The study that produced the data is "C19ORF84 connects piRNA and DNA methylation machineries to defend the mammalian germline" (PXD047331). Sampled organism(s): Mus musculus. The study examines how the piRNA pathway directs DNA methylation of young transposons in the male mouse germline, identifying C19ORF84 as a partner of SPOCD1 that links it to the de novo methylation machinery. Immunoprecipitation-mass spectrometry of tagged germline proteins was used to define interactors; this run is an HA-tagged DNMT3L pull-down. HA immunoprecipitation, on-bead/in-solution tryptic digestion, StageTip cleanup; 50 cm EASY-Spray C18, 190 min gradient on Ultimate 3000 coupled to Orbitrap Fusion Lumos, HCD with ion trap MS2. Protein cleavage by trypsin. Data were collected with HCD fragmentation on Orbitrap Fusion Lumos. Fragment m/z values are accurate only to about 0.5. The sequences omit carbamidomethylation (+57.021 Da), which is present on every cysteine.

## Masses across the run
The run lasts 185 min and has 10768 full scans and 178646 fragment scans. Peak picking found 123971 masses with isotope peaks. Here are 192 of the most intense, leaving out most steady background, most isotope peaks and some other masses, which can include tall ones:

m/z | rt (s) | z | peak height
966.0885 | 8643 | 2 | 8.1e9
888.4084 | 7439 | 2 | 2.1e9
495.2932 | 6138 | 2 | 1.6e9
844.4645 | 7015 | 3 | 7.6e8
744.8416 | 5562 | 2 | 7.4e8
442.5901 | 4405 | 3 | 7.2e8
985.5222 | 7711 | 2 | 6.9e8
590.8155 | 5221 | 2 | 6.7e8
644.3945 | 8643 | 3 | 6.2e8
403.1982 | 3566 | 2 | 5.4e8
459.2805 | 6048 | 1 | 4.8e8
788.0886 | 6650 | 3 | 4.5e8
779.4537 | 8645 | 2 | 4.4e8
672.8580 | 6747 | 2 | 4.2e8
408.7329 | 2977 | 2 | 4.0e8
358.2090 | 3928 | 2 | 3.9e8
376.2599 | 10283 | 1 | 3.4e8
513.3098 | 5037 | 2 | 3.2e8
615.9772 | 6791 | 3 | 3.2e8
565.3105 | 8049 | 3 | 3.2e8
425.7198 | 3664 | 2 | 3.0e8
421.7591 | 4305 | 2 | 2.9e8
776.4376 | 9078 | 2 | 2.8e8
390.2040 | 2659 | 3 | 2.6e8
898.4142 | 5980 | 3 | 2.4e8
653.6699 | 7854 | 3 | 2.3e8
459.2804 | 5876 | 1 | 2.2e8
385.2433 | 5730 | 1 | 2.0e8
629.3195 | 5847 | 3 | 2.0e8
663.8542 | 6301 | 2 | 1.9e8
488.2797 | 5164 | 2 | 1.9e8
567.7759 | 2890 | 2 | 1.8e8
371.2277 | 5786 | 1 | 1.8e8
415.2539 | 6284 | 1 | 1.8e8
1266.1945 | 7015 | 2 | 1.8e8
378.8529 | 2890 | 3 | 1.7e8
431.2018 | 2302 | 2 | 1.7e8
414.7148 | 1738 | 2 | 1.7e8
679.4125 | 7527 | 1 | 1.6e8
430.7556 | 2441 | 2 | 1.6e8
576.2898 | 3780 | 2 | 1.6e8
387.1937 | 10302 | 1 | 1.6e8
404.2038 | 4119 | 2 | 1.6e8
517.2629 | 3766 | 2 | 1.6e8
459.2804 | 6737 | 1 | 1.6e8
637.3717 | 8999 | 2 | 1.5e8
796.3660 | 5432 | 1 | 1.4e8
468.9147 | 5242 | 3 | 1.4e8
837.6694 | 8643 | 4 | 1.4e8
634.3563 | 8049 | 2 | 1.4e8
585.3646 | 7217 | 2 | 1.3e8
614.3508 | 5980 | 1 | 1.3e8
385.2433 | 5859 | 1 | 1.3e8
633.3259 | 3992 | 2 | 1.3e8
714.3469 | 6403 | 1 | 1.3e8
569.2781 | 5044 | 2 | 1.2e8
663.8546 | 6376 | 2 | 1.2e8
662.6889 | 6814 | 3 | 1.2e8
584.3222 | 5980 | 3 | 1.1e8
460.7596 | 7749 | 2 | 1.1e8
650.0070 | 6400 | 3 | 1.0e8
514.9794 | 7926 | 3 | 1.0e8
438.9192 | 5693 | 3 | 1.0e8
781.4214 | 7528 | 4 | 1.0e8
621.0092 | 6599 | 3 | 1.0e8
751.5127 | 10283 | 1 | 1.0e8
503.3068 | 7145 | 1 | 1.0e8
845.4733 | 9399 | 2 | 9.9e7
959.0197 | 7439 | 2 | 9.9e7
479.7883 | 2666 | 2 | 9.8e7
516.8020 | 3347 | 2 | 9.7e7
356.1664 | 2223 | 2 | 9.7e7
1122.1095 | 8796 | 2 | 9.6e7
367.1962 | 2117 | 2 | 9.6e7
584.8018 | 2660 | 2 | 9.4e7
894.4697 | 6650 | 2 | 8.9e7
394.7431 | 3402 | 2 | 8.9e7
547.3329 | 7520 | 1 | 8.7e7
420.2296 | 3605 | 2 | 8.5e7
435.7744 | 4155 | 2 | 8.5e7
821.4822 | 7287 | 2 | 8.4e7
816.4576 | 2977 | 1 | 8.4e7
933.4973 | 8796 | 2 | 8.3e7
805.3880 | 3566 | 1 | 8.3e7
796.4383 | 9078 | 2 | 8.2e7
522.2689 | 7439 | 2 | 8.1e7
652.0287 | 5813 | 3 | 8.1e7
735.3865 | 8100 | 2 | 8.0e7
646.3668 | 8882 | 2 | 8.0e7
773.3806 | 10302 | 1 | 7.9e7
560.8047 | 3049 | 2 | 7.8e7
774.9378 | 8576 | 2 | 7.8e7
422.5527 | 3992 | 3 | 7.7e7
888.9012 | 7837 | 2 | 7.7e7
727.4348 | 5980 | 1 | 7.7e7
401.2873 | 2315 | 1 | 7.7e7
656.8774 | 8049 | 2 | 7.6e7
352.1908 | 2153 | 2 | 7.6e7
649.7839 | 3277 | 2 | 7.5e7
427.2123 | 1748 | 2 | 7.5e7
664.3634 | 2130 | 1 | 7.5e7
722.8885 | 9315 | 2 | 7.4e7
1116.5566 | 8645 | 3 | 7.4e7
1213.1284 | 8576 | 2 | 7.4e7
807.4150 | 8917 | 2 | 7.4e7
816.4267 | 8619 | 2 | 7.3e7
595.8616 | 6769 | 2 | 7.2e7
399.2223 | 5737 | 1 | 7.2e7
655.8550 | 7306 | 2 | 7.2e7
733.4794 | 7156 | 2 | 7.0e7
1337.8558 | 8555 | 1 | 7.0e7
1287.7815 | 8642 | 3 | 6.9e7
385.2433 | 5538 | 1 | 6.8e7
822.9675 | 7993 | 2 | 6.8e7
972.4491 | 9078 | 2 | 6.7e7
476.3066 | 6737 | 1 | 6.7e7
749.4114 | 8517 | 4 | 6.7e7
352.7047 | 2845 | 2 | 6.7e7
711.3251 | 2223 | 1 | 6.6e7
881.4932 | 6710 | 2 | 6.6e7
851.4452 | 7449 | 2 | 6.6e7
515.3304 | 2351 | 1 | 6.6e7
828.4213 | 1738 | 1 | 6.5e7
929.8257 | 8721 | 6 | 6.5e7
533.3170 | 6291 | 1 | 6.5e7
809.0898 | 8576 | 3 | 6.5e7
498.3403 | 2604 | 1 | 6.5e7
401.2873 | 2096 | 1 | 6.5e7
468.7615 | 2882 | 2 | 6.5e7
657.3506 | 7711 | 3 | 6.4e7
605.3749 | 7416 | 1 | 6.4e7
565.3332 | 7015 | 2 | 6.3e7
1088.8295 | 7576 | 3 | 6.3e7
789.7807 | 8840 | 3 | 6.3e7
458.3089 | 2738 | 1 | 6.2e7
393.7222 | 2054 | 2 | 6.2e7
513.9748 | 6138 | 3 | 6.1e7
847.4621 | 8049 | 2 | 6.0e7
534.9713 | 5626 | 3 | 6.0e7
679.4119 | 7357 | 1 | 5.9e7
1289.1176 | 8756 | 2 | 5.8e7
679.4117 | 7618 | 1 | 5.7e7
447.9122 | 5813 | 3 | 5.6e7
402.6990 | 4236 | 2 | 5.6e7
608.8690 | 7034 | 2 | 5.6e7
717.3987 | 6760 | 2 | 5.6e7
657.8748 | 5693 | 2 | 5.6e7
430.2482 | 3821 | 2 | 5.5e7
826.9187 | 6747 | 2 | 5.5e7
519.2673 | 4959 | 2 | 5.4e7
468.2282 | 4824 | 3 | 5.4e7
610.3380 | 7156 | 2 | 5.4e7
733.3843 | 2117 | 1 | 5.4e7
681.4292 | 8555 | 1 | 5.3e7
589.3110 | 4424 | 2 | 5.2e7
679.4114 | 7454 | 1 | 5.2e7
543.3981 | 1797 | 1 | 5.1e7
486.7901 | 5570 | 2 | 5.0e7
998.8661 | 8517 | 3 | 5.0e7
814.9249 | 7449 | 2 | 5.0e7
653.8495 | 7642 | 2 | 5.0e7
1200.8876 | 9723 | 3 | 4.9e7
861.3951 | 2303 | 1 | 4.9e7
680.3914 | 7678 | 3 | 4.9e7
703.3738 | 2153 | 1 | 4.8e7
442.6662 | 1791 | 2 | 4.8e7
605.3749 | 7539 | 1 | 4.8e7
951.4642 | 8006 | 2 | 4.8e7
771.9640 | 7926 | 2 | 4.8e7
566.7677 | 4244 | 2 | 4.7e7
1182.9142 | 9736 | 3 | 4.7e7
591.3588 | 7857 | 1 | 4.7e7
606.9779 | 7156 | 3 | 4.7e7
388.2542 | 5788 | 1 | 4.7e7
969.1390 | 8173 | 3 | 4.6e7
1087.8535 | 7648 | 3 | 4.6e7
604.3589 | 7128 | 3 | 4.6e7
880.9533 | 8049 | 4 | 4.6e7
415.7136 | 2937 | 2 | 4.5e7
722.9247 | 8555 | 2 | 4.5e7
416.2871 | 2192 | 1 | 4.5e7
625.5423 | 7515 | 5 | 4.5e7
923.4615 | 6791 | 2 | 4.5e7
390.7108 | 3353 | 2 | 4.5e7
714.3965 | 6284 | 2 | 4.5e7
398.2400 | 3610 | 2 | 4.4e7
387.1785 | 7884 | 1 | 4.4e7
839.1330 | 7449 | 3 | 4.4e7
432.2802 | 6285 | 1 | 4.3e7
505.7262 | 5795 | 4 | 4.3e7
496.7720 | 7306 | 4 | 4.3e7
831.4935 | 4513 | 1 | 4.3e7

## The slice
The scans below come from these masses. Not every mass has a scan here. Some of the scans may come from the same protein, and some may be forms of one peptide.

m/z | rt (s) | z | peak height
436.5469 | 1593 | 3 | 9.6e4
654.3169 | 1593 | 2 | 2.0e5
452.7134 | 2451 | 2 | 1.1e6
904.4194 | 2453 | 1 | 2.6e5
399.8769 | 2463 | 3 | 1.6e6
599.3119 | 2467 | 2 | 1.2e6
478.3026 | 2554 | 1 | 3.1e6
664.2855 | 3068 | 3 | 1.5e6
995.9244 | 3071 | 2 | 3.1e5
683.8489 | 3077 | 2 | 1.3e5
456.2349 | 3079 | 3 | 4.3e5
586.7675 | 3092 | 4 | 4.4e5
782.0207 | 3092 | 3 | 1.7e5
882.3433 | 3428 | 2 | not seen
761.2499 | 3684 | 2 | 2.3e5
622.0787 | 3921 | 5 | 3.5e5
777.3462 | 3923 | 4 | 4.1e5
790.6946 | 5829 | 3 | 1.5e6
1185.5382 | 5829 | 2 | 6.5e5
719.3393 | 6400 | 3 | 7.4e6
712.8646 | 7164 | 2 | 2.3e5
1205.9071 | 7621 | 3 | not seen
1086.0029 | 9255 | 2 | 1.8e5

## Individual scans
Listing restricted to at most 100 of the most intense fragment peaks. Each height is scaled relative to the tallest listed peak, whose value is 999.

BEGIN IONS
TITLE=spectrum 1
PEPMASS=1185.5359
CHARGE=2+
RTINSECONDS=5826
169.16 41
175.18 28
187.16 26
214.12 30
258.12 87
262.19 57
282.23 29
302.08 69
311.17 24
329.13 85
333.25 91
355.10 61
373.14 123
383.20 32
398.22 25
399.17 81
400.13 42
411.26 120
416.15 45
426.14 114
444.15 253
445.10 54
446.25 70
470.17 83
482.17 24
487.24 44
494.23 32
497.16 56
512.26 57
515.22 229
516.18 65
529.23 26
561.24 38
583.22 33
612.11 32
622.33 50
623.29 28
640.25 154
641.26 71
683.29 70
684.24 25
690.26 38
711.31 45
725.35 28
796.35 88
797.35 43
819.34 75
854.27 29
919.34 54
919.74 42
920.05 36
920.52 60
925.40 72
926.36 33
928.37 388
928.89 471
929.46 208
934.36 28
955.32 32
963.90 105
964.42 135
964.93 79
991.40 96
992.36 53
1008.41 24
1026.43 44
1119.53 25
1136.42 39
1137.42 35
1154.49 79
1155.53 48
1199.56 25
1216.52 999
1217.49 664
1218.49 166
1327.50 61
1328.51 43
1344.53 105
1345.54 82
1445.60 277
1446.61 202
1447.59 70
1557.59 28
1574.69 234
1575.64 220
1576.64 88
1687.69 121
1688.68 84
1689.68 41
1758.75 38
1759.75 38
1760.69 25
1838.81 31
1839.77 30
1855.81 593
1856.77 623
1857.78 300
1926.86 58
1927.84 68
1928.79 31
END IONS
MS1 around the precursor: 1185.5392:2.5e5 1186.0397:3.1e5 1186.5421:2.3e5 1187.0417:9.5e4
Potential peptides:
* ADDAAAPALETQPQGDEEDIASR 0.99
Source protein: SPARC-related modular calcium-binding protein 2 (Smoc2, Q8CD91)
Peak labels: 175.18 is y1+ +R, 262.19 is y2+ +S, 333.25 is y3+ +A, 446.25 is y4+ +I, 561.24 is y5+ +D, 690.26 is y6+ +E, 819.34 is y7+ +E, 934.36 is y8+ +D, 991.40 is y9+ +G, 1119.53 is y10+ +Q, 1216.52 is y11+ +P, 1344.53 is y12+ +Q, 1445.60 is y13+ +T, 1574.69 is y14+ +E, 1687.69 is y15+ +L, 1758.75 is y16+ +A, 1855.81 is y17+ +P, 928.89 is y17++, 1926.86 is y18+ +A, 964.42 is y18++, 187.16 is b2+ +AD, 302.08 is b3+ +D, 373.14 is b4+ +A, 444.15 is b5+ +A, 515.22 is b6+ +A, 612.11 is b7+ +P, 683.29 is b8+ +A, 796.35 is b9+ +L, 925.40 is b10+ +E, 1026.43 is b11+ +T, 1154.49 is b12+ +Q, 1199.56 is y11-NH3+, 1327.50 is y12-NH3+, 1557.59 is y14-NH3+, 1838.81 is y17-NH3+, 169.16 is b2-H2O+, 355.10 is b4-H2O+, 426.14 is b5-H2O+, 497.16 is b6-H2O+, 1008.41 is b11-H2O+, 1136.42 is b12-H2O+, 416.15 is a5+, 487.24 is a6+, 445.10 is b5+ 13C, 516.18 is b6+ 13C, 684.24 is b8+ 13C, 797.35 is b9+ 13C, 926.36 is b10+ 13C, 992.36 is y9+ 13C, 1155.53 is b12+ 13C, 1217.49 is y11+ 13C, 1328.51 is y12-NH3+ 13C, 1345.54 is y12+ 13C, 1446.61 is y13+ 13C, 1575.64 is y14+ 13C, 1688.68 is y15+ 13C, 1759.75 is y16+ 13C, 1839.77 is y17-NH3+ 13C, 1856.77 is y17+ 13C, 1927.84 is y18+ 13C

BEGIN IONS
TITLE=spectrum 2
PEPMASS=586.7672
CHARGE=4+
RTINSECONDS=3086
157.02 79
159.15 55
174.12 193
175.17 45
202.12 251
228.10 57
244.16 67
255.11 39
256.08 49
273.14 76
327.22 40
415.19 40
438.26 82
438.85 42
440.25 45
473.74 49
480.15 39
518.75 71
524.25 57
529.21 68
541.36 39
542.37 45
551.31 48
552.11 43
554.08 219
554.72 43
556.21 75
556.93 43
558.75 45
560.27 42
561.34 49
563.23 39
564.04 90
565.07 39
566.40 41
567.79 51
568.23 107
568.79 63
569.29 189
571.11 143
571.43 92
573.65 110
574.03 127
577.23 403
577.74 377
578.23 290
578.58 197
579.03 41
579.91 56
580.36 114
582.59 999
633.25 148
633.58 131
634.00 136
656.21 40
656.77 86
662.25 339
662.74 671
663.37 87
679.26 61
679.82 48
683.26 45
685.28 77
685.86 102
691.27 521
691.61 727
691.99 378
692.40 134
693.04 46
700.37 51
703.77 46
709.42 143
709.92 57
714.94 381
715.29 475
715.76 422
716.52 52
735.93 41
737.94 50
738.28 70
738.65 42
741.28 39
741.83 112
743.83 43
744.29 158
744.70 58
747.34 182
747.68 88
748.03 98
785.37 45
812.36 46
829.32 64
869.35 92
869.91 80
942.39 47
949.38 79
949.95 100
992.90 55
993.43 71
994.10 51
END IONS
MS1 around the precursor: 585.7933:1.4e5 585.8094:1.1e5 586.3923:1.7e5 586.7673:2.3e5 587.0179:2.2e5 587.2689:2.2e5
Potential peptides:
* NSASSCDQEHQSALEEAKQPK 0.99
Source protein: SPARC-related modular calcium-binding protein 2 (Smoc2, Q8CD91)
Peak labels: 244.16 is y2+ +PK, 571.11 is y5+ +AKQ, 700.37 is y6+ +E, 829.32 is y7+ +E, 942.39 is y8+ +L, 748.03 is y13++, 869.35 is y15++ +DQ, 633.58 is y16+++ +C, 662.74 is y17+++ +S, 691.61 is y18+++ +S, 715.29 is y19+++ +A, 744.29 is y20+++ +S, 202.12 is b2+ +NS, 273.14 is b3+ +A, 255.11 is b3-H2O+, 174.12 is a2+, 582.59 is precursor-H2O++++

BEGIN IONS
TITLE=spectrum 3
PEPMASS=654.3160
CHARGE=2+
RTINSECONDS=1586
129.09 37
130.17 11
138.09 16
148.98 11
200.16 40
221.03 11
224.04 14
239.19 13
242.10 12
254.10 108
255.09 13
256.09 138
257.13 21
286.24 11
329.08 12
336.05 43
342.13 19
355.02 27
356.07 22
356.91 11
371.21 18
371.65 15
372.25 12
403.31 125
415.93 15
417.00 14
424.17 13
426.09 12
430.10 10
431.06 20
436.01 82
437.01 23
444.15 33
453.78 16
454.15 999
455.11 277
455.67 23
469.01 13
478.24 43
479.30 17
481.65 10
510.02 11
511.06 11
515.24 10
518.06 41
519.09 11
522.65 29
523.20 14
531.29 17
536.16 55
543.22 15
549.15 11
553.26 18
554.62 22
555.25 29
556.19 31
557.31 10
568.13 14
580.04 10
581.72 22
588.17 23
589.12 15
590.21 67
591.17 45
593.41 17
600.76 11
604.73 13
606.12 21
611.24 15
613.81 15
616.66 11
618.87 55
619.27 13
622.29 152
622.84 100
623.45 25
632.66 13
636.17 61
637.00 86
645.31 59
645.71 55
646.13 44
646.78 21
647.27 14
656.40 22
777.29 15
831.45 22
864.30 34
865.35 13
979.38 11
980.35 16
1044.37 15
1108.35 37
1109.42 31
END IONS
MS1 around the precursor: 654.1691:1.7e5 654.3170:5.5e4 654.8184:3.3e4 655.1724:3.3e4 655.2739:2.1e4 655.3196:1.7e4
Potential peptides:
* AKEDSGNKPM[Oxidation]SK 0.99
Source protein: Survival of motor neuron-related-splicing factor 30 (Smndc1, Q8BGT7)
Peak labels: 478.24 is y4+, 606.12 is y5+ +K, 864.30 is y8+ +SGN, 1108.35 is y10+ +ED, 618.87 is y11++ +K, 200.16 is b2+ +AK, 444.15 is b4+ +ED, 129.09 is y1-H2O+, 645.31 is precursor-H2O++, 479.30 is y4+ 13C, 865.35 is y8+ 13C, 1109.42 is y10+ 13C

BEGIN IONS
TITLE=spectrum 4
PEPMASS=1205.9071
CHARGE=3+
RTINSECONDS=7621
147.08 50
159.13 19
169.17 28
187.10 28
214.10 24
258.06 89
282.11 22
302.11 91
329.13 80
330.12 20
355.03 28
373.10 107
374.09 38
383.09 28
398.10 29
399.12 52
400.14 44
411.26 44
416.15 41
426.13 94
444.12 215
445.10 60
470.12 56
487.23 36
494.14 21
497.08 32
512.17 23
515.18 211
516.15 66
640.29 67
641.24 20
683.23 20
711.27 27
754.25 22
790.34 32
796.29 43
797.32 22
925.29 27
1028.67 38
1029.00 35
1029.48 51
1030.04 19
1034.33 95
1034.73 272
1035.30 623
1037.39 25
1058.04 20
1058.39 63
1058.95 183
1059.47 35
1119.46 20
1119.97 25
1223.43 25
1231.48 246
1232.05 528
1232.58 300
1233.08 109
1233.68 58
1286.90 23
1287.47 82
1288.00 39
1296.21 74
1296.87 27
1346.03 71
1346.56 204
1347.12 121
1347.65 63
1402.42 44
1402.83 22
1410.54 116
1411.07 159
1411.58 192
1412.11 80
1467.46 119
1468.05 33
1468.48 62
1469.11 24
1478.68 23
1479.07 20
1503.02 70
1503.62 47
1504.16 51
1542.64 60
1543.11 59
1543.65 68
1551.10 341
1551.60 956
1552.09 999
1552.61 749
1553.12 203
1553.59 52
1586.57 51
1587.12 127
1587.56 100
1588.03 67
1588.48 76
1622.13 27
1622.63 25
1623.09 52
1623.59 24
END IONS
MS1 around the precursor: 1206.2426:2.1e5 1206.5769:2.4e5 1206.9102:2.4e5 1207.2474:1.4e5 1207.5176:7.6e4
Relative to scan 1, the neutral mass is about 1245.64 Da heavier. Recurring here: that scan's b2+, b3+, b4+, b5+, b6+, b8+ and b9+. Moved by the same mass, divided by the ion's charge: that scan's y18++ to 1587.12 (y28++ here).
Potential peptides:
* ADDAAAPALETQPQGDEEDIASRYPTLWTEQVK 0.99
Source protein: SPARC-related modular calcium-binding protein 2 (Smoc2, Q8CD91)
Peak labels: 147.08 is y1+ +K, 790.34 is y6+, 1232.05 is y21++, 1346.56 is y23++ +TQ, 1411.07 is y24++ +E, 1467.46 is y25++ +L, 1551.10 is y27++ +PA, 1034.73 is y27+++, 1587.12 is y28++ +A, 187.10 is b2+ +AD, 302.11 is b3+ +D, 373.10 is b4+ +A, 444.12 is b5+ +A, 515.18 is b6+ +A, 258.06 is b6++, 683.23 is b8+ +PA, 796.29 is b9+ +L, 426.13 is b5-H2O+, 416.15 is a5+, 487.23 is a6+, 445.10 is b5+ 13C, 516.15 is b6+ 13C, 797.32 is b9+ 13C

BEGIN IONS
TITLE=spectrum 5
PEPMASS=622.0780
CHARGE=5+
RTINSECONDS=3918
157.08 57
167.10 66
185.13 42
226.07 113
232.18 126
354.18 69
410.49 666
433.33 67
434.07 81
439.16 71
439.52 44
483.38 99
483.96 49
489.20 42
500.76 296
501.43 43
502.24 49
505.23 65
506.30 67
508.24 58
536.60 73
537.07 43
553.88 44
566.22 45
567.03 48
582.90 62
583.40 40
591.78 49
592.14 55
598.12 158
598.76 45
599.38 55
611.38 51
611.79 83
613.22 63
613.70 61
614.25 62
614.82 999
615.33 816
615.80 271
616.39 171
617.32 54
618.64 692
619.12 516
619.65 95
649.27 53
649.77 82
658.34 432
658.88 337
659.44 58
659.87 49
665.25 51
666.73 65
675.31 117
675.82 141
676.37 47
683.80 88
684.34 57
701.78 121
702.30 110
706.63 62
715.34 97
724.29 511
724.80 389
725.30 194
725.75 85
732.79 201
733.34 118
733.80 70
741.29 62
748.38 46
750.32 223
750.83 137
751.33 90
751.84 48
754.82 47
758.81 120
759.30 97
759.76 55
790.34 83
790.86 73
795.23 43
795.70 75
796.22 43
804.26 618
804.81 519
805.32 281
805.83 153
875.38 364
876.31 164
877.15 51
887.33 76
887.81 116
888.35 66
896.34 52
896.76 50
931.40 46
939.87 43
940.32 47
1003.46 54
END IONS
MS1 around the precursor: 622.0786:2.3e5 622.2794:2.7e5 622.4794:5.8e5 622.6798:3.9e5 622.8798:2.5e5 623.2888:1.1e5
Potential peptides:
* VDQDKDRDCSLDCPSSPQKPLCASDGR 0.99
Source protein: SPARC-related modular calcium-binding protein 2 (Smoc2, Q8CD91)
Peak labels: 232.18 is y2+ +GR, 434.07 is y4+ +SD, 505.23 is y5+ +A, 665.25 is y6+ +C, 875.38 is y8+ +PL, 1003.46 is y9+ +K, 614.82 is y11++ +PQ, 658.34 is y12++ +S, 701.78 is y13++ +S, 750.32 is y14++ +P, 500.76 is y14+++, 724.29 is b12++, 804.26 is b13++ +C, 598.12 is b15+++ +PS, 618.64 is precursor-H2O^5, 876.31 is y8+ 13C

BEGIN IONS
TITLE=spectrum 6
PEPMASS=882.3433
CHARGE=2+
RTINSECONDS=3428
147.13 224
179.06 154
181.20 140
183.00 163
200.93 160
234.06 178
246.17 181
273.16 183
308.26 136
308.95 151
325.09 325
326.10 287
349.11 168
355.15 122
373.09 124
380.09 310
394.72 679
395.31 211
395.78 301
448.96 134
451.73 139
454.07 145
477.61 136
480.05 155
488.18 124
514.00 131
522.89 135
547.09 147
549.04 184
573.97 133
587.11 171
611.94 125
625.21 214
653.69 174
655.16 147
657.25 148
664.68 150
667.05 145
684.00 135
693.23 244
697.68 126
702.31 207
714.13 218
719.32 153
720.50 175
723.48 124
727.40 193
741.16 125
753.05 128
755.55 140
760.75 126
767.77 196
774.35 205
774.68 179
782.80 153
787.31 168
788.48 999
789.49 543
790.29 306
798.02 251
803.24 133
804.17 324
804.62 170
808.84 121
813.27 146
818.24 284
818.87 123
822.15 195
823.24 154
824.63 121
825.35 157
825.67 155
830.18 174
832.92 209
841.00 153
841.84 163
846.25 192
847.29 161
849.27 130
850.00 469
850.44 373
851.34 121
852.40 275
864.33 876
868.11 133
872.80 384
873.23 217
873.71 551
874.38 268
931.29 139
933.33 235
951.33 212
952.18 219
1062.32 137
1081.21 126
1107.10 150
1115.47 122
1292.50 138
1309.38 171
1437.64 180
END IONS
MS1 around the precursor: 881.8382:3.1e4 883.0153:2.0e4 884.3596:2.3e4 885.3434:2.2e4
Potential peptides:
* LKGM[Oxidation]KDDDCDDQFC as its M+1 isotope 0.35
* anything else 0.65
Source protein: Beta-arrestin-2 (Arrb2, Q91YI4), if the peptide is right
Peak labels: 179.06 is y1+ +C, 454.07 is y3+ +QF, 825.35 is y13++, 804.17 is b7+, 1309.38 is b11+, 1437.64 is b12+ +Q, 787.31 is b7-NH3+, 1292.50 is b11-NH3+, 872.80 is precursor-H2O++, 873.71 is precursor-NH3++

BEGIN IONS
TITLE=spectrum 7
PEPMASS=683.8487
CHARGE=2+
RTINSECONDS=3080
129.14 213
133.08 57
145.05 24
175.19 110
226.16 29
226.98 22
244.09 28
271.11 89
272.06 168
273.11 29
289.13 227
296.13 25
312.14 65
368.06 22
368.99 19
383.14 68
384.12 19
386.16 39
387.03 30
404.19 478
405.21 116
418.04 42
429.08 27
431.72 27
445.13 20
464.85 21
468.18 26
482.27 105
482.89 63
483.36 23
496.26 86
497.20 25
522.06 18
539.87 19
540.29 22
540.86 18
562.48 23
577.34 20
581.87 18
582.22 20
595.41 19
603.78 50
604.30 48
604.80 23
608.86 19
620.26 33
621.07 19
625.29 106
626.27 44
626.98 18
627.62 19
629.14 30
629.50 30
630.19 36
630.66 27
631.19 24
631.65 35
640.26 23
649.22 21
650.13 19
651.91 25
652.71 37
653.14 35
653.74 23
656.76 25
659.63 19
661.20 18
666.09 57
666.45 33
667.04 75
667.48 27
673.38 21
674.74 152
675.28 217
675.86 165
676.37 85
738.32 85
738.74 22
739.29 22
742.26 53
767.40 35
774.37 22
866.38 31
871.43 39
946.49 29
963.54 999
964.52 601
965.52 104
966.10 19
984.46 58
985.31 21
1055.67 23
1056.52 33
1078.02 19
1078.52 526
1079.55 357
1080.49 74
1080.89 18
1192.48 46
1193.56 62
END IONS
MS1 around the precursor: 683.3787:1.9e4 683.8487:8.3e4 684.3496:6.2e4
Potential peptides:
* CKDPQLEIAHR 0.99
Source protein: SPARC-related modular calcium-binding protein 2 (Smoc2, Q8CD91)
Peak labels: 175.19 is y1+ +R, 312.14 is y2+ +H, 383.14 is y3+ +A, 496.26 is y4+ +I, 625.29 is y5+ +E, 738.32 is y6+ +L, 866.38 is y7+ +Q, 963.54 is y8+ +P, 482.27 is y8++, 1078.52 is y9+ +D, 603.78 is y10++ +K, 289.13 is b2+ +CK, 404.19 is b3+ +D, 629.14 is b5+ +PQ, 742.26 is b6+ +L, 871.43 is b7+ +E, 984.46 is b8+ +I, 1192.48 is b10+ +AH, 946.49 is y8-NH3+, 271.11 is b2-H2O+, 272.06 is b2-NH3+, 386.16 is b3-H2O+, 133.08 is a1+, 674.74 is precursor-H2O++, 384.12 is y3+ 13C, 405.21 is b3+ 13C, 497.20 is y4+ 13C, 626.27 is y5+ 13C, 964.52 is y8+ 13C, 985.31 is b8+ 13C, 1079.55 is y9+ 13C

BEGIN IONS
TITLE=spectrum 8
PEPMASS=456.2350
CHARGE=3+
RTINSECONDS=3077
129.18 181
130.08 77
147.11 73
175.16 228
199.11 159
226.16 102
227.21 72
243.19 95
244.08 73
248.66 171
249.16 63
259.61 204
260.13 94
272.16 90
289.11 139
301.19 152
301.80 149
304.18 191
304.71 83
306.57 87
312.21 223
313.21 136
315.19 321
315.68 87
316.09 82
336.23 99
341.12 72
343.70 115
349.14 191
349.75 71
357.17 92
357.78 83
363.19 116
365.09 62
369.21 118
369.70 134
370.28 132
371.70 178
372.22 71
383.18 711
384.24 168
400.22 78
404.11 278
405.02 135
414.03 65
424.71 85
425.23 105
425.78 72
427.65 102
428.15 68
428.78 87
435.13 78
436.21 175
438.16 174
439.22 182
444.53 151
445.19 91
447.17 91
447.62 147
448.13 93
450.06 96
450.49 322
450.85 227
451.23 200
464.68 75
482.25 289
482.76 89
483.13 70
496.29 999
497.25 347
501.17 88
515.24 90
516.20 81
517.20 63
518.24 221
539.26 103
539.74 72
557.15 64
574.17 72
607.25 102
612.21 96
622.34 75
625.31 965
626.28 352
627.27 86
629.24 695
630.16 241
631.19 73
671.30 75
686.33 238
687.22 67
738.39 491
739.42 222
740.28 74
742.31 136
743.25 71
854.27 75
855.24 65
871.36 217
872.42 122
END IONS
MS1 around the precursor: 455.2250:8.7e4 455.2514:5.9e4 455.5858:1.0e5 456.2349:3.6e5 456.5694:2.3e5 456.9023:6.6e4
Same neutral mass as scan 7, in a different charge state and at about the same time. The peaks in common include that scan's b7+, y1+, y2+, y3+, y4+, y5+, y6+ and y8++.
Potential peptides:
* CKDPQLEIAHR 0.99
Source protein: SPARC-related modular calcium-binding protein 2 (Smoc2, Q8CD91)
Peak labels: 175.16 is y1+ +R, 312.21 is y2+ +H, 383.18 is y3+ +A, 496.29 is y4+ +I, 625.31 is y5+ +E, 738.39 is y6+ +L, 369.70 is y6++, 482.25 is y8++ +PQ, 539.74 is y9++ +D, 289.11 is b2+ +CK, 404.11 is b3+ +D, 501.17 is b4+ +P, 629.24 is b5+ +Q, 315.19 is b5++, 742.31 is b6+ +L, 371.70 is b6++, 871.36 is b7+ +E, 436.21 is b7++, 450.49 is precursor-H2O+++, 384.24 is y3+ 13C, 497.25 is y4+ 13C, 626.28 is y5+ 13C, 630.16 is b5+ 13C, 739.42 is y6+ 13C, 743.25 is b6+ 13C, 872.42 is b7+ 13C

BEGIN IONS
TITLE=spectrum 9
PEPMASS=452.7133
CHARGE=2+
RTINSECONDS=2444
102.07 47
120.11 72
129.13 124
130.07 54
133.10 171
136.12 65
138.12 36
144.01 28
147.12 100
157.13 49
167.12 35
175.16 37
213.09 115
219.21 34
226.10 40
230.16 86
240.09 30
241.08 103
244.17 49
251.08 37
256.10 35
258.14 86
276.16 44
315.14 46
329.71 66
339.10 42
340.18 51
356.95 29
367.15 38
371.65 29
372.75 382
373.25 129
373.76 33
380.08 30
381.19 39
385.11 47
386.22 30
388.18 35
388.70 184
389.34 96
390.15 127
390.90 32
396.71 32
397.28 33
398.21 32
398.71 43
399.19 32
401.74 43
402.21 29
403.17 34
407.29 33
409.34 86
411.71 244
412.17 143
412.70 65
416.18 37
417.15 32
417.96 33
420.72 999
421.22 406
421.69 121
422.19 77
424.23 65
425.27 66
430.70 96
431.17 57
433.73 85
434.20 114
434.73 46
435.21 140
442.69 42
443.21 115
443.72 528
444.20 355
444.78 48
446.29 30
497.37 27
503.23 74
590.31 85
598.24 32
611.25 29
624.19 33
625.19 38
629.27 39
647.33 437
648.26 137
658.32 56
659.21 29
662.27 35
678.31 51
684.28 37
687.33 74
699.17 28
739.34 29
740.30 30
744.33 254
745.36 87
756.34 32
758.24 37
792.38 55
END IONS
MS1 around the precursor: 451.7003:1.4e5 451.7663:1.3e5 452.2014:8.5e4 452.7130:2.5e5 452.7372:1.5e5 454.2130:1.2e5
Potential peptides:
* CPGSINEK 0.99
Source protein: SPARC-related modular calcium-binding protein 2 (Smoc2, Q8CD91)
Peak labels: 147.12 is y1+ +K, 276.16 is y2+ +E, 390.15 is y3+ +N, 503.23 is y4+ +I, 590.31 is y5+ +S, 647.33 is y6+ +G, 744.33 is y7+ +P, 372.75 is y7++, 258.14 is b2+ +CP, 315.14 is b3+ +G, 402.21 is b4+ +S, 758.24 is b7+ +INE, 129.13 is y1-H2O+, 240.09 is b2-H2O+, 611.25 is b6-H2O+, 740.30 is b7-H2O+, 133.10 is a1+, 230.16 is a2+, 443.72 is precursor-H2O++, 648.26 is y6+ 13C, 745.36 is y7+ 13C

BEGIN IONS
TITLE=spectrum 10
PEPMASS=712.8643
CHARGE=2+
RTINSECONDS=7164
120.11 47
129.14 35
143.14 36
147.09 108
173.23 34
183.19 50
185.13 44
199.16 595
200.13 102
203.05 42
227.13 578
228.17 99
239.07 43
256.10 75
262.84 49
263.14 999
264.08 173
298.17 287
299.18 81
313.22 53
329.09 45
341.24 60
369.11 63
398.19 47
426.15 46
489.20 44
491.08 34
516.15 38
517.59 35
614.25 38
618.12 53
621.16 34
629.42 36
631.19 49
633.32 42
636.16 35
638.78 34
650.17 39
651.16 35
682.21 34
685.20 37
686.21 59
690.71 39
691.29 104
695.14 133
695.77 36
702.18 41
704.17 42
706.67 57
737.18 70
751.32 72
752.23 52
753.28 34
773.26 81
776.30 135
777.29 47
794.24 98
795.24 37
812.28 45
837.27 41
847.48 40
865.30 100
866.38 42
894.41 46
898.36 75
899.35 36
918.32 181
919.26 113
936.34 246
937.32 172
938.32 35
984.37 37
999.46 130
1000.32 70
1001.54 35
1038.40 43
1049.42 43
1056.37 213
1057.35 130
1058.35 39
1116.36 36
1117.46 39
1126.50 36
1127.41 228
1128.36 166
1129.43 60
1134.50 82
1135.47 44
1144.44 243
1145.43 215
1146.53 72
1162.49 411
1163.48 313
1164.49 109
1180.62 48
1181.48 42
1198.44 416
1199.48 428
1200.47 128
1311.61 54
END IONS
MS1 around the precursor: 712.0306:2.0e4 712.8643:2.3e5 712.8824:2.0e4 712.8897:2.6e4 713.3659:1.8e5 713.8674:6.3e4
Potential peptides:
* LLAAGTFTHSYPF 0.99
Source protein: Isoleucine--tRNA ligase, cytoplasmic (Iars1, Q8BU30)
Peak labels: 263.14 is y2+ +PF, 650.17 is y5+ +HSY, 751.32 is y6+ +T, 898.36 is y7+ +F, 1056.37 is y9+ +GT, 1127.41 is y10+ +A, 1198.44 is y11+ +A, 1311.61 is y12+ +L, 227.13 is b2+ +LL, 298.17 is b3+ +A, 369.11 is b4+ +A, 1162.49 is b11+, 1038.40 is y9-H2O+, 894.41 is b9-H2O+, 1144.44 is b11-H2O+, 199.16 is a2+, 341.24 is a4+, 398.19 is a5+, 1134.50 is a11+, 999.46 is b10+ or y8+, 120.11 is imm. F, 899.35 is y7+ 13C, 1057.35 is y9+ 13C, 1128.36 is y10+ 13C, 1145.43 is b11-H2O+ 13C, 1163.48 is b11+ 13C

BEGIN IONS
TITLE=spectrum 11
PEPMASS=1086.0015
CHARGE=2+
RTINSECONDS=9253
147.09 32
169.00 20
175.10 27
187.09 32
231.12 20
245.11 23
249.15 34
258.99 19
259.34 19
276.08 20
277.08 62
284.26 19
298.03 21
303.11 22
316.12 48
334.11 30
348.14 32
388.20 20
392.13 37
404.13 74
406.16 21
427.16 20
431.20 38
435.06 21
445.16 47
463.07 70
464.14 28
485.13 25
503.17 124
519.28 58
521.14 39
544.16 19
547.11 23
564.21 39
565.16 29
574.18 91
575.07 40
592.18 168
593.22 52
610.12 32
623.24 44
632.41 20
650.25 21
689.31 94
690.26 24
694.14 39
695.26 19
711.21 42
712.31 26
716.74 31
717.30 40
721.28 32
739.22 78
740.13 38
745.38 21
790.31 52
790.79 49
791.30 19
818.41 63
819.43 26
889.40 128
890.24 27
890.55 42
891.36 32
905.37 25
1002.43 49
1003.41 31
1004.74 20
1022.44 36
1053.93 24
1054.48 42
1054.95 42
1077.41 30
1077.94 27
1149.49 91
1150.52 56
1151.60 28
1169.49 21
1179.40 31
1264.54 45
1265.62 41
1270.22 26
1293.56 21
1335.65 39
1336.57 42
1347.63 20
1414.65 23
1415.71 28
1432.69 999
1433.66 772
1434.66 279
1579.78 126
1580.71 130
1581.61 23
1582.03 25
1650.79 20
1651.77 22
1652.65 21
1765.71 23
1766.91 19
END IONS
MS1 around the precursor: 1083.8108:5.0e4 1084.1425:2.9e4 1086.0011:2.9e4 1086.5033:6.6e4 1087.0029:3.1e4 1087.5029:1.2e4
Potential peptides:
* EFEDAFPADFIAEGIDQTR 0.99
Source protein: Isoleucine--tRNA ligase, cytoplasmic (Iars1, Q8BU30)
Peak labels: 175.10 is y1+ +R, 276.08 is y2+ +T, 404.13 is y3+ +Q, 519.28 is y4+ +D, 689.31 is y6+ +GI, 889.40 is y8+ +AE, 1002.43 is y9+ +I, 1149.49 is y10+ +F, 1335.65 is y12+ +AD, 1432.69 is y13+ +P, 1579.78 is y14+ +F, 790.31 is y14++, 1650.79 is y15+ +A, 1765.71 is y16+ +D, 277.08 is b2+ +EF, 406.16 is b3+ +E, 521.14 is b4+ +D, 592.18 is b5+ +A, 739.22 is b6+ +F, 1022.44 is b9+ +PAD, 1169.49 is b10+ +F, 1414.65 is y13-H2O+, 1415.71 is y13-NH3+, 388.20 is b3-H2O+, 503.17 is b4-H2O+, 574.18 is b5-H2O+, 721.28 is b6-H2O+, 249.15 is a2+, 564.21 is a5+, 711.21 is a6+, 575.07 is b5-H2O+ 13C, 593.22 is b5+ 13C, 690.26 is y6+ 13C, 740.13 is b6+ 13C, 890.24 is y8+ 13C, 1003.41 is y9+ 13C, 1150.52 is y10+ 13C, 1433.66 is y13+ 13C, 1580.71 is y14+ 13C, 1651.77 is y15+ 13C, 1766.91 is y16+ 13C

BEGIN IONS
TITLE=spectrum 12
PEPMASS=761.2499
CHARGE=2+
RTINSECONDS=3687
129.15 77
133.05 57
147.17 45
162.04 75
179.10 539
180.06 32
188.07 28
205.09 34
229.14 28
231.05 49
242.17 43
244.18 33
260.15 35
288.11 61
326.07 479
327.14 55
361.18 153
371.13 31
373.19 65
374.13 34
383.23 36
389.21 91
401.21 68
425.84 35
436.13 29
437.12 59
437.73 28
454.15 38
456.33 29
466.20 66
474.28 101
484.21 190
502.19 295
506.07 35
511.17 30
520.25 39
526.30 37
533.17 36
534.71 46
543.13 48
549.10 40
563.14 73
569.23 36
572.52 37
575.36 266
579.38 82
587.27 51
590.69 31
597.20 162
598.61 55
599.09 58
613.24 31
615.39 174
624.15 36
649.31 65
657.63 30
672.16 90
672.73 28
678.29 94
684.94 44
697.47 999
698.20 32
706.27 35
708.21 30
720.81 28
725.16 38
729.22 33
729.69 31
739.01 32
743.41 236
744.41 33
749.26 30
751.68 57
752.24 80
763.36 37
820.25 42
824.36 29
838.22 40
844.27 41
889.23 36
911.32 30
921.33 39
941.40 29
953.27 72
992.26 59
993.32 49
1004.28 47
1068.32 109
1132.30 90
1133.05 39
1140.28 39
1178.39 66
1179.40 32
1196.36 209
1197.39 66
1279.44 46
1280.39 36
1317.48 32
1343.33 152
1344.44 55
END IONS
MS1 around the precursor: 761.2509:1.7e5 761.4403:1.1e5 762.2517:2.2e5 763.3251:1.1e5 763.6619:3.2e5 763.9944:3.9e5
Potential peptides:
* GM[Oxidation]KDDDCDDQFC 0.99
Source protein: Beta-arrestin-2 (Arrb2, Q91YI4)
Peak labels: 179.10 is y1+ +C, 326.07 is y2+ +F, 454.15 is y3+ +Q, 569.23 is y4+ +D, 844.27 is y6+ +CD, 1317.48 is y10+, 205.09 is b2+ +GM[Oxidation], 563.14 is b5+ +KDD, 678.29 is b6+ +D, 838.22 is b7+ +C, 953.27 is b8+ +D, 1068.32 is b9+ +D, 1196.36 is b10+ +Q, 1343.33 is b11+ +F, 672.16 is b11++, 436.13 is y3-H2O+, 437.12 is y3-NH3+, 820.25 is b7-H2O+, 1178.39 is b10-H2O+, 1197.39 is b10+ 13C, 1344.44 is b11+ 13C

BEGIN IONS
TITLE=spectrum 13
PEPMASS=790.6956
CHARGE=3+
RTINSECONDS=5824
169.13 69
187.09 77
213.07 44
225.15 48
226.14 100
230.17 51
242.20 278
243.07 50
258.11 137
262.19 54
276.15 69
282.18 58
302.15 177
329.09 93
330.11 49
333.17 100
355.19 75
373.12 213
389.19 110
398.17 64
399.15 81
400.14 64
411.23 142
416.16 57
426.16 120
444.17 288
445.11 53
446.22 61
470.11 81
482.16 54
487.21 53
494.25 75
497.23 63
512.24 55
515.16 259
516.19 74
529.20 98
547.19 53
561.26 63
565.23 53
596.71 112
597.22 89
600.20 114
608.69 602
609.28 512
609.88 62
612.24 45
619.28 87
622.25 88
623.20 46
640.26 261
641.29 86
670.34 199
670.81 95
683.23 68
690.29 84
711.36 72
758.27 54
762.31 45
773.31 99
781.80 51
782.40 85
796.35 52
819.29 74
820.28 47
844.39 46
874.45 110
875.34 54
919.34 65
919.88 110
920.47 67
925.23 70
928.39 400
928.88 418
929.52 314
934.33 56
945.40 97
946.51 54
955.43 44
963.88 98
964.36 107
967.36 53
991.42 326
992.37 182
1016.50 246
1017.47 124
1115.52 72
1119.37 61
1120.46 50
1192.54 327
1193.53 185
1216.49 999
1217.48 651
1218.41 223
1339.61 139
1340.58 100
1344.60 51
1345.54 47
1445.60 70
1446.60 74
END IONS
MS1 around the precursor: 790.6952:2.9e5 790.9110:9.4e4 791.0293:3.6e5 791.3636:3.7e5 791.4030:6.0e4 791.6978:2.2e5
Same neutral mass as scan 1, in a different charge state and at about the same time. The peaks in common include that scan's y7+, y8+, y9+, y11+, y12+, y13+, y17++ and y18++.
Potential peptides:
* ADDAAAPALETQPQGDEEDIASR 0.99
Source protein: SPARC-related modular calcium-binding protein 2 (Smoc2, Q8CD91)
Peak labels: 262.19 is y2+ +SR, 333.17 is y3+ +A, 446.22 is y4+ +I, 561.26 is y5+ +D, 690.29 is y6+ +E, 819.29 is y7+ +E, 934.33 is y8+ +D, 991.42 is y9+ +G, 1216.49 is y11+ +PQ, 608.69 is y11++, 1344.60 is y12+ +Q, 1445.60 is y13+ +T, 844.39 is y15++ +LE, 928.88 is y17++ +PA, 964.36 is y18++ +A, 187.09 is b2+ +AD, 302.15 is b3+ +D, 373.12 is b4+ +A, 444.17 is b5+ +A, 515.16 is b6+ +A, 258.11 is b6++, 612.24 is b7+ +P, 683.23 is b8+ +A, 796.35 is b9+ +L, 169.13 is b2-H2O+, 355.19 is b4-H2O+, 426.16 is b5-H2O+, 497.23 is b6-H2O+, 416.16 is a5+, 919.88 is y17-NH3++ or y17-H2O++, 445.11 is b5+ 13C, 516.19 is b6+ 13C, 820.28 is y7+ 13C, 992.37 is y9+ 13C, 1217.48 is y11+ 13C, 1345.54 is y12+ 13C, 1446.60 is y13+ 13C

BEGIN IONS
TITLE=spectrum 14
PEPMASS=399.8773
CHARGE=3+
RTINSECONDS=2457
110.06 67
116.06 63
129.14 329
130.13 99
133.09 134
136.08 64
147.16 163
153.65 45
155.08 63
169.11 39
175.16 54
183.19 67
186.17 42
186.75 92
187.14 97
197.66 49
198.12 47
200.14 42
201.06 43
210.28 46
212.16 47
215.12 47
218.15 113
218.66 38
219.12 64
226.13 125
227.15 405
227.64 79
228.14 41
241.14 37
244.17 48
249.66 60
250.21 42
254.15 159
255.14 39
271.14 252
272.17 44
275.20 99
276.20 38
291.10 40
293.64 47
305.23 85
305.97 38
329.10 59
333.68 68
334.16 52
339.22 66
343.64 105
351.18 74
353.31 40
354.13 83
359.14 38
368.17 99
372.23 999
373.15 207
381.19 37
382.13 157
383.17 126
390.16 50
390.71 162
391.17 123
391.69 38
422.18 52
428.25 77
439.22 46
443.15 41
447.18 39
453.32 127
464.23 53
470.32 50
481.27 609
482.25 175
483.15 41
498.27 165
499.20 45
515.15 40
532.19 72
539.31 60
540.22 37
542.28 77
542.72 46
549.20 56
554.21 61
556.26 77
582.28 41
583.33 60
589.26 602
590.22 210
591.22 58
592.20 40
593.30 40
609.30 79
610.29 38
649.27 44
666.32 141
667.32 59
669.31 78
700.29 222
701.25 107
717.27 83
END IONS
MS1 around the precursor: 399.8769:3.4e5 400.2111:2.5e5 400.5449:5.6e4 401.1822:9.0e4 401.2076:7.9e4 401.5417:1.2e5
Potential peptides:
* NRPLQGCPGAK 0.99
Source protein: SPARC-related modular calcium-binding protein 2 (Smoc2, Q8CD91)
Peak labels: 147.16 is y1+ +K, 218.15 is y2+ +A, 275.20 is y3+ +G, 372.23 is y4+ +P, 186.75 is y4++, 532.19 is y5+ +C, 589.26 is y6+ +G, 717.27 is y7+ +Q, 271.14 is b2+ +NR, 368.17 is b3+ +P, 481.27 is b4+ +L, 609.30 is b5+ +Q, 305.23 is b5++, 666.32 is b6+ +G, 129.14 is y1-H2O+, 700.29 is y7-NH3+, 254.15 is b2-NH3+, 453.32 is a4+ or b8-H2O++, 373.15 is y4+ 13C, 482.25 is b4+ 13C, 590.22 is y6+ 13C, 610.29 is b5+ 13C, 667.32 is b6+ 13C, 701.25 is y7-NH3+ 13C

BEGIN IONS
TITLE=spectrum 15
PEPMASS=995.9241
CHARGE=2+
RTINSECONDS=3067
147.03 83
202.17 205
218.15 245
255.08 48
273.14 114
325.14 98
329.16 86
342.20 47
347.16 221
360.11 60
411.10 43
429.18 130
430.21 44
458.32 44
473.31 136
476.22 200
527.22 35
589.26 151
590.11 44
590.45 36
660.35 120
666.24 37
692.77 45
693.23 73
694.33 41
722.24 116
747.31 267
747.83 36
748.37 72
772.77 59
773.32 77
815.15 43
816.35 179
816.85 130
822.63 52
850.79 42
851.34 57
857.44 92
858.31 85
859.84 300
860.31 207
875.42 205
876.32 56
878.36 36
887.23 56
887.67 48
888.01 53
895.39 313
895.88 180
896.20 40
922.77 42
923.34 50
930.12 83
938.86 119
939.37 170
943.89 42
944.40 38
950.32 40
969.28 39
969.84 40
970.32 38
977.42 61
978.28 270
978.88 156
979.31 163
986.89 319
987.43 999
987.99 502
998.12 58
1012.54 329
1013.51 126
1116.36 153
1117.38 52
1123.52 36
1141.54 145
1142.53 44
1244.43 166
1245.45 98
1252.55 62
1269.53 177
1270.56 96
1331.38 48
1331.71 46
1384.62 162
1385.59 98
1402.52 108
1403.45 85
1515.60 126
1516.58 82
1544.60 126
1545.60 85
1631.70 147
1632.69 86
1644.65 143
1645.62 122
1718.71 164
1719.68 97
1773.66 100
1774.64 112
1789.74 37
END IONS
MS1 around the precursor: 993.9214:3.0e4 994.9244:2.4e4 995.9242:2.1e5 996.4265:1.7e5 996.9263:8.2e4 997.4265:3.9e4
Compared with scan 2, this peptide measures about 353.21 Da lighter. The peaks in common include scan 2's b2+ and b3+. Moved by the same mass: that scan's y5+ to 218.15 (y2+ here), y6+ to 347.16 (y3+ here), y7+ to 476.22 (y4+ here), y8+ to 589.26 (y5+ here).
Potential peptides:
* NSASSCDQEHQSALEEAK 0.99
Source protein: SPARC-related modular calcium-binding protein 2 (Smoc2, Q8CD91)
Peak labels: 147.03 is y1+ +K, 218.15 is y2+ +A, 347.16 is y3+ +E, 476.22 is y4+ +E, 589.26 is y5+ +L, 660.35 is y6+ +A, 747.31 is y7+ +S, 875.42 is y8+ +Q, 1012.54 is y9+ +H, 1141.54 is y10+ +E, 1269.53 is y11+ +Q, 1384.62 is y12+ +D, 1544.60 is y13+ +C, 772.77 is y13++, 1631.70 is y14+ +S, 816.35 is y14++, 1718.71 is y15+ +S, 859.84 is y15++, 1789.74 is y16+ +A, 895.39 is y16++, 939.37 is y17++ +S, 202.17 is b2+ +NS, 273.14 is b3+ +A, 360.11 is b4+ +S, 722.24 is b7+ +SCD, 1116.36 is b10+ +QEH, 1244.43 is b11+ +Q, 1331.38 is b12+ +S, 666.24 is b12++, 1402.52 is b13+ +A, 1515.60 is b14+ +L, 1644.65 is b15+ +E, 1773.66 is b16+ +E, 329.16 is y3-H2O+, 458.32 is y4-H2O+, 857.44 is y8-H2O+, 1123.52 is y10-H2O+, 1252.55 is y11-NH3+, 850.79 is y15-H2O++, 255.08 is b3-H2O+, 342.20 is b4-H2O+, 429.18 is b5-H2O+, 986.89 is precursor-H2O++, 876.32 is y8+ 13C, 1013.51 is y9+ 13C, 1117.38 is b10+ 13C, 1142.53 is y10+ 13C, 1245.45 is b11+ 13C, 1270.56 is y11+ 13C, 1385.59 is y12+ 13C, 1403.45 is b13+ 13C, 1516.58 is b14+ 13C, 1545.60 is y13+ 13C, 1632.69 is y14+ 13C, 1645.62 is b15+ 13C, 1719.68 is y15+ 13C, 1774.64 is b16+ 13C

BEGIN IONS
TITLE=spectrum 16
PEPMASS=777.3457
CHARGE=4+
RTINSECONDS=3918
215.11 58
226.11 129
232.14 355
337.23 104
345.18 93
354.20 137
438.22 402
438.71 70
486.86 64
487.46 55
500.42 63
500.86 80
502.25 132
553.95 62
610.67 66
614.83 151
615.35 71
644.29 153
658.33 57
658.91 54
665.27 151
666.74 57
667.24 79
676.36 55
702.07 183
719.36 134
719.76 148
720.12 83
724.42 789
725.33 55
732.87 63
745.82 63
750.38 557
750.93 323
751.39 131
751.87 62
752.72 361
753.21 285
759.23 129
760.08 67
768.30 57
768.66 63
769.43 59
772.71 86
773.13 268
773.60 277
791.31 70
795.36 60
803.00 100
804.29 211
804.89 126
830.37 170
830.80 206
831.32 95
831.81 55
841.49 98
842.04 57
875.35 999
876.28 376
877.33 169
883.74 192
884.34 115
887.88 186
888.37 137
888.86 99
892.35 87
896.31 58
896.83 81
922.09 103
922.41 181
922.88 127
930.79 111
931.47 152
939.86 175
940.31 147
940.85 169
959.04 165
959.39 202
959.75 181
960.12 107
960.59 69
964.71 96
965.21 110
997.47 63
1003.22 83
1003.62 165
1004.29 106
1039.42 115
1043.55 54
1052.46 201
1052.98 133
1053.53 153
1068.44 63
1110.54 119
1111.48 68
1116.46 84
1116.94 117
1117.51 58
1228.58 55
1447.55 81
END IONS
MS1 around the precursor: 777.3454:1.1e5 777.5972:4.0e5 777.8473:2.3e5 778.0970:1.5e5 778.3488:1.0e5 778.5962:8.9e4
Same neutral mass as scan 5, in a different charge state and at about the same time. Shared peaks include that scan's b13++, y2+, y6+, y8+, y9+, y11++, y14++ and y14+++.
Potential peptides:
* VDQDKDRDCSLDCPSSPQKPLCASDGR 0.99
Source protein: SPARC-related modular calcium-binding protein 2 (Smoc2, Q8CD91)
Peak labels: 232.14 is y2+ +GR, 665.27 is y6+, 875.35 is y8+ +PL, 438.22 is y8++, 1003.62 is y9+ +K, 502.25 is y9++, 1228.58 is y11+ +PQ, 614.83 is y11++, 750.38 is y14++ +PSS, 500.86 is y14+++, 830.80 is y15++ +C, 803.00 is y21+++, 922.41 is y24+++ +DKD, 486.86 is b8++, 666.74 is b11++ +CSL, 1447.55 is b12+ +D, 724.42 is b12++, 804.29 is b13++ +C, 896.83 is b15++ +PS, 939.86 is b16++ +S, 1052.46 is b18++ +PQ, 795.36 is b13-H2O++, 1043.55 is b18-H2O++, 702.07 is y13++ or b18+++, 1116.46 is b19++ or y20-H2O++, 773.13 is precursor-H2O++++, 876.28 is y8+ 13C

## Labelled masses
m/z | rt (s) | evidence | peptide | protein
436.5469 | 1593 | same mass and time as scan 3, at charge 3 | AKEDSGNKPM[Oxidation]SK | Smndc1
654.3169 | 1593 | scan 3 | AKEDSGNKPM[Oxidation]SK | Smndc1
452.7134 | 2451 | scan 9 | CPGSINEK | Smoc2
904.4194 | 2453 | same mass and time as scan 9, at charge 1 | CPGSINEK | Smoc2
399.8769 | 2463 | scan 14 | NRPLQGCPGAK | Smoc2
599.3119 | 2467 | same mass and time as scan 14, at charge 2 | NRPLQGCPGAK | Smoc2
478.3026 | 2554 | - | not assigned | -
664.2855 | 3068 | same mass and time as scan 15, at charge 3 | NSASSCDQEHQSALEEAK | Smoc2
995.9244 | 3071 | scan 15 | NSASSCDQEHQSALEEAK | Smoc2
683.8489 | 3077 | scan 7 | CKDPQLEIAHR | Smoc2
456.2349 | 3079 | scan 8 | CKDPQLEIAHR | Smoc2
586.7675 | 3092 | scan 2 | NSASSCDQEHQSALEEAKQPK | Smoc2
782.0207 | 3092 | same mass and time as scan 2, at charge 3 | NSASSCDQEHQSALEEAKQPK | Smoc2
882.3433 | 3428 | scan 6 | LKGM[Oxidation]KDDDCDDQFC as its M+1 isotope (only a guess) | Arrb2, if the peptide is right
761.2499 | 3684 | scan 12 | GM[Oxidation]KDDDCDDQFC | Arrb2
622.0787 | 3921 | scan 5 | VDQDKDRDCSLDCPSSPQKPLCASDGR | Smoc2
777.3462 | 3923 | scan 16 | VDQDKDRDCSLDCPSSPQKPLCASDGR | Smoc2
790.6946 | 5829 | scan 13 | ADDAAAPALETQPQGDEEDIASR | Smoc2
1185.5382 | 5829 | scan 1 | ADDAAAPALETQPQGDEEDIASR | Smoc2
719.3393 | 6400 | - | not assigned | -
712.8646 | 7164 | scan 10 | LLAAGTFTHSYPF | Iars1
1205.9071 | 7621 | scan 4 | ADDAAAPALETQPQGDEEDIASRYPTLWTEQVK | Smoc2
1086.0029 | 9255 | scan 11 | EFEDAFPADFIAEGIDQTR | Iars1

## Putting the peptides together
- Scans 1, 2, 4, 5, 7, 8, 9, 13, 14, 15 and 16: 8 peptides of SPARC-related modular calcium-binding protein 2 (Smoc2, Q8CD91). These scans cover residues 32-58, 71-81, 153-160, 170-202, 211-231 and 298-308 of its 447 residues.
- Scans 10 and 11: 2 peptides of Isoleucine--tRNA ligase, cytoplasmic (Iars1, Q8BU30). These scans cover residues 387-399 and 547-565 of its 1262 residues.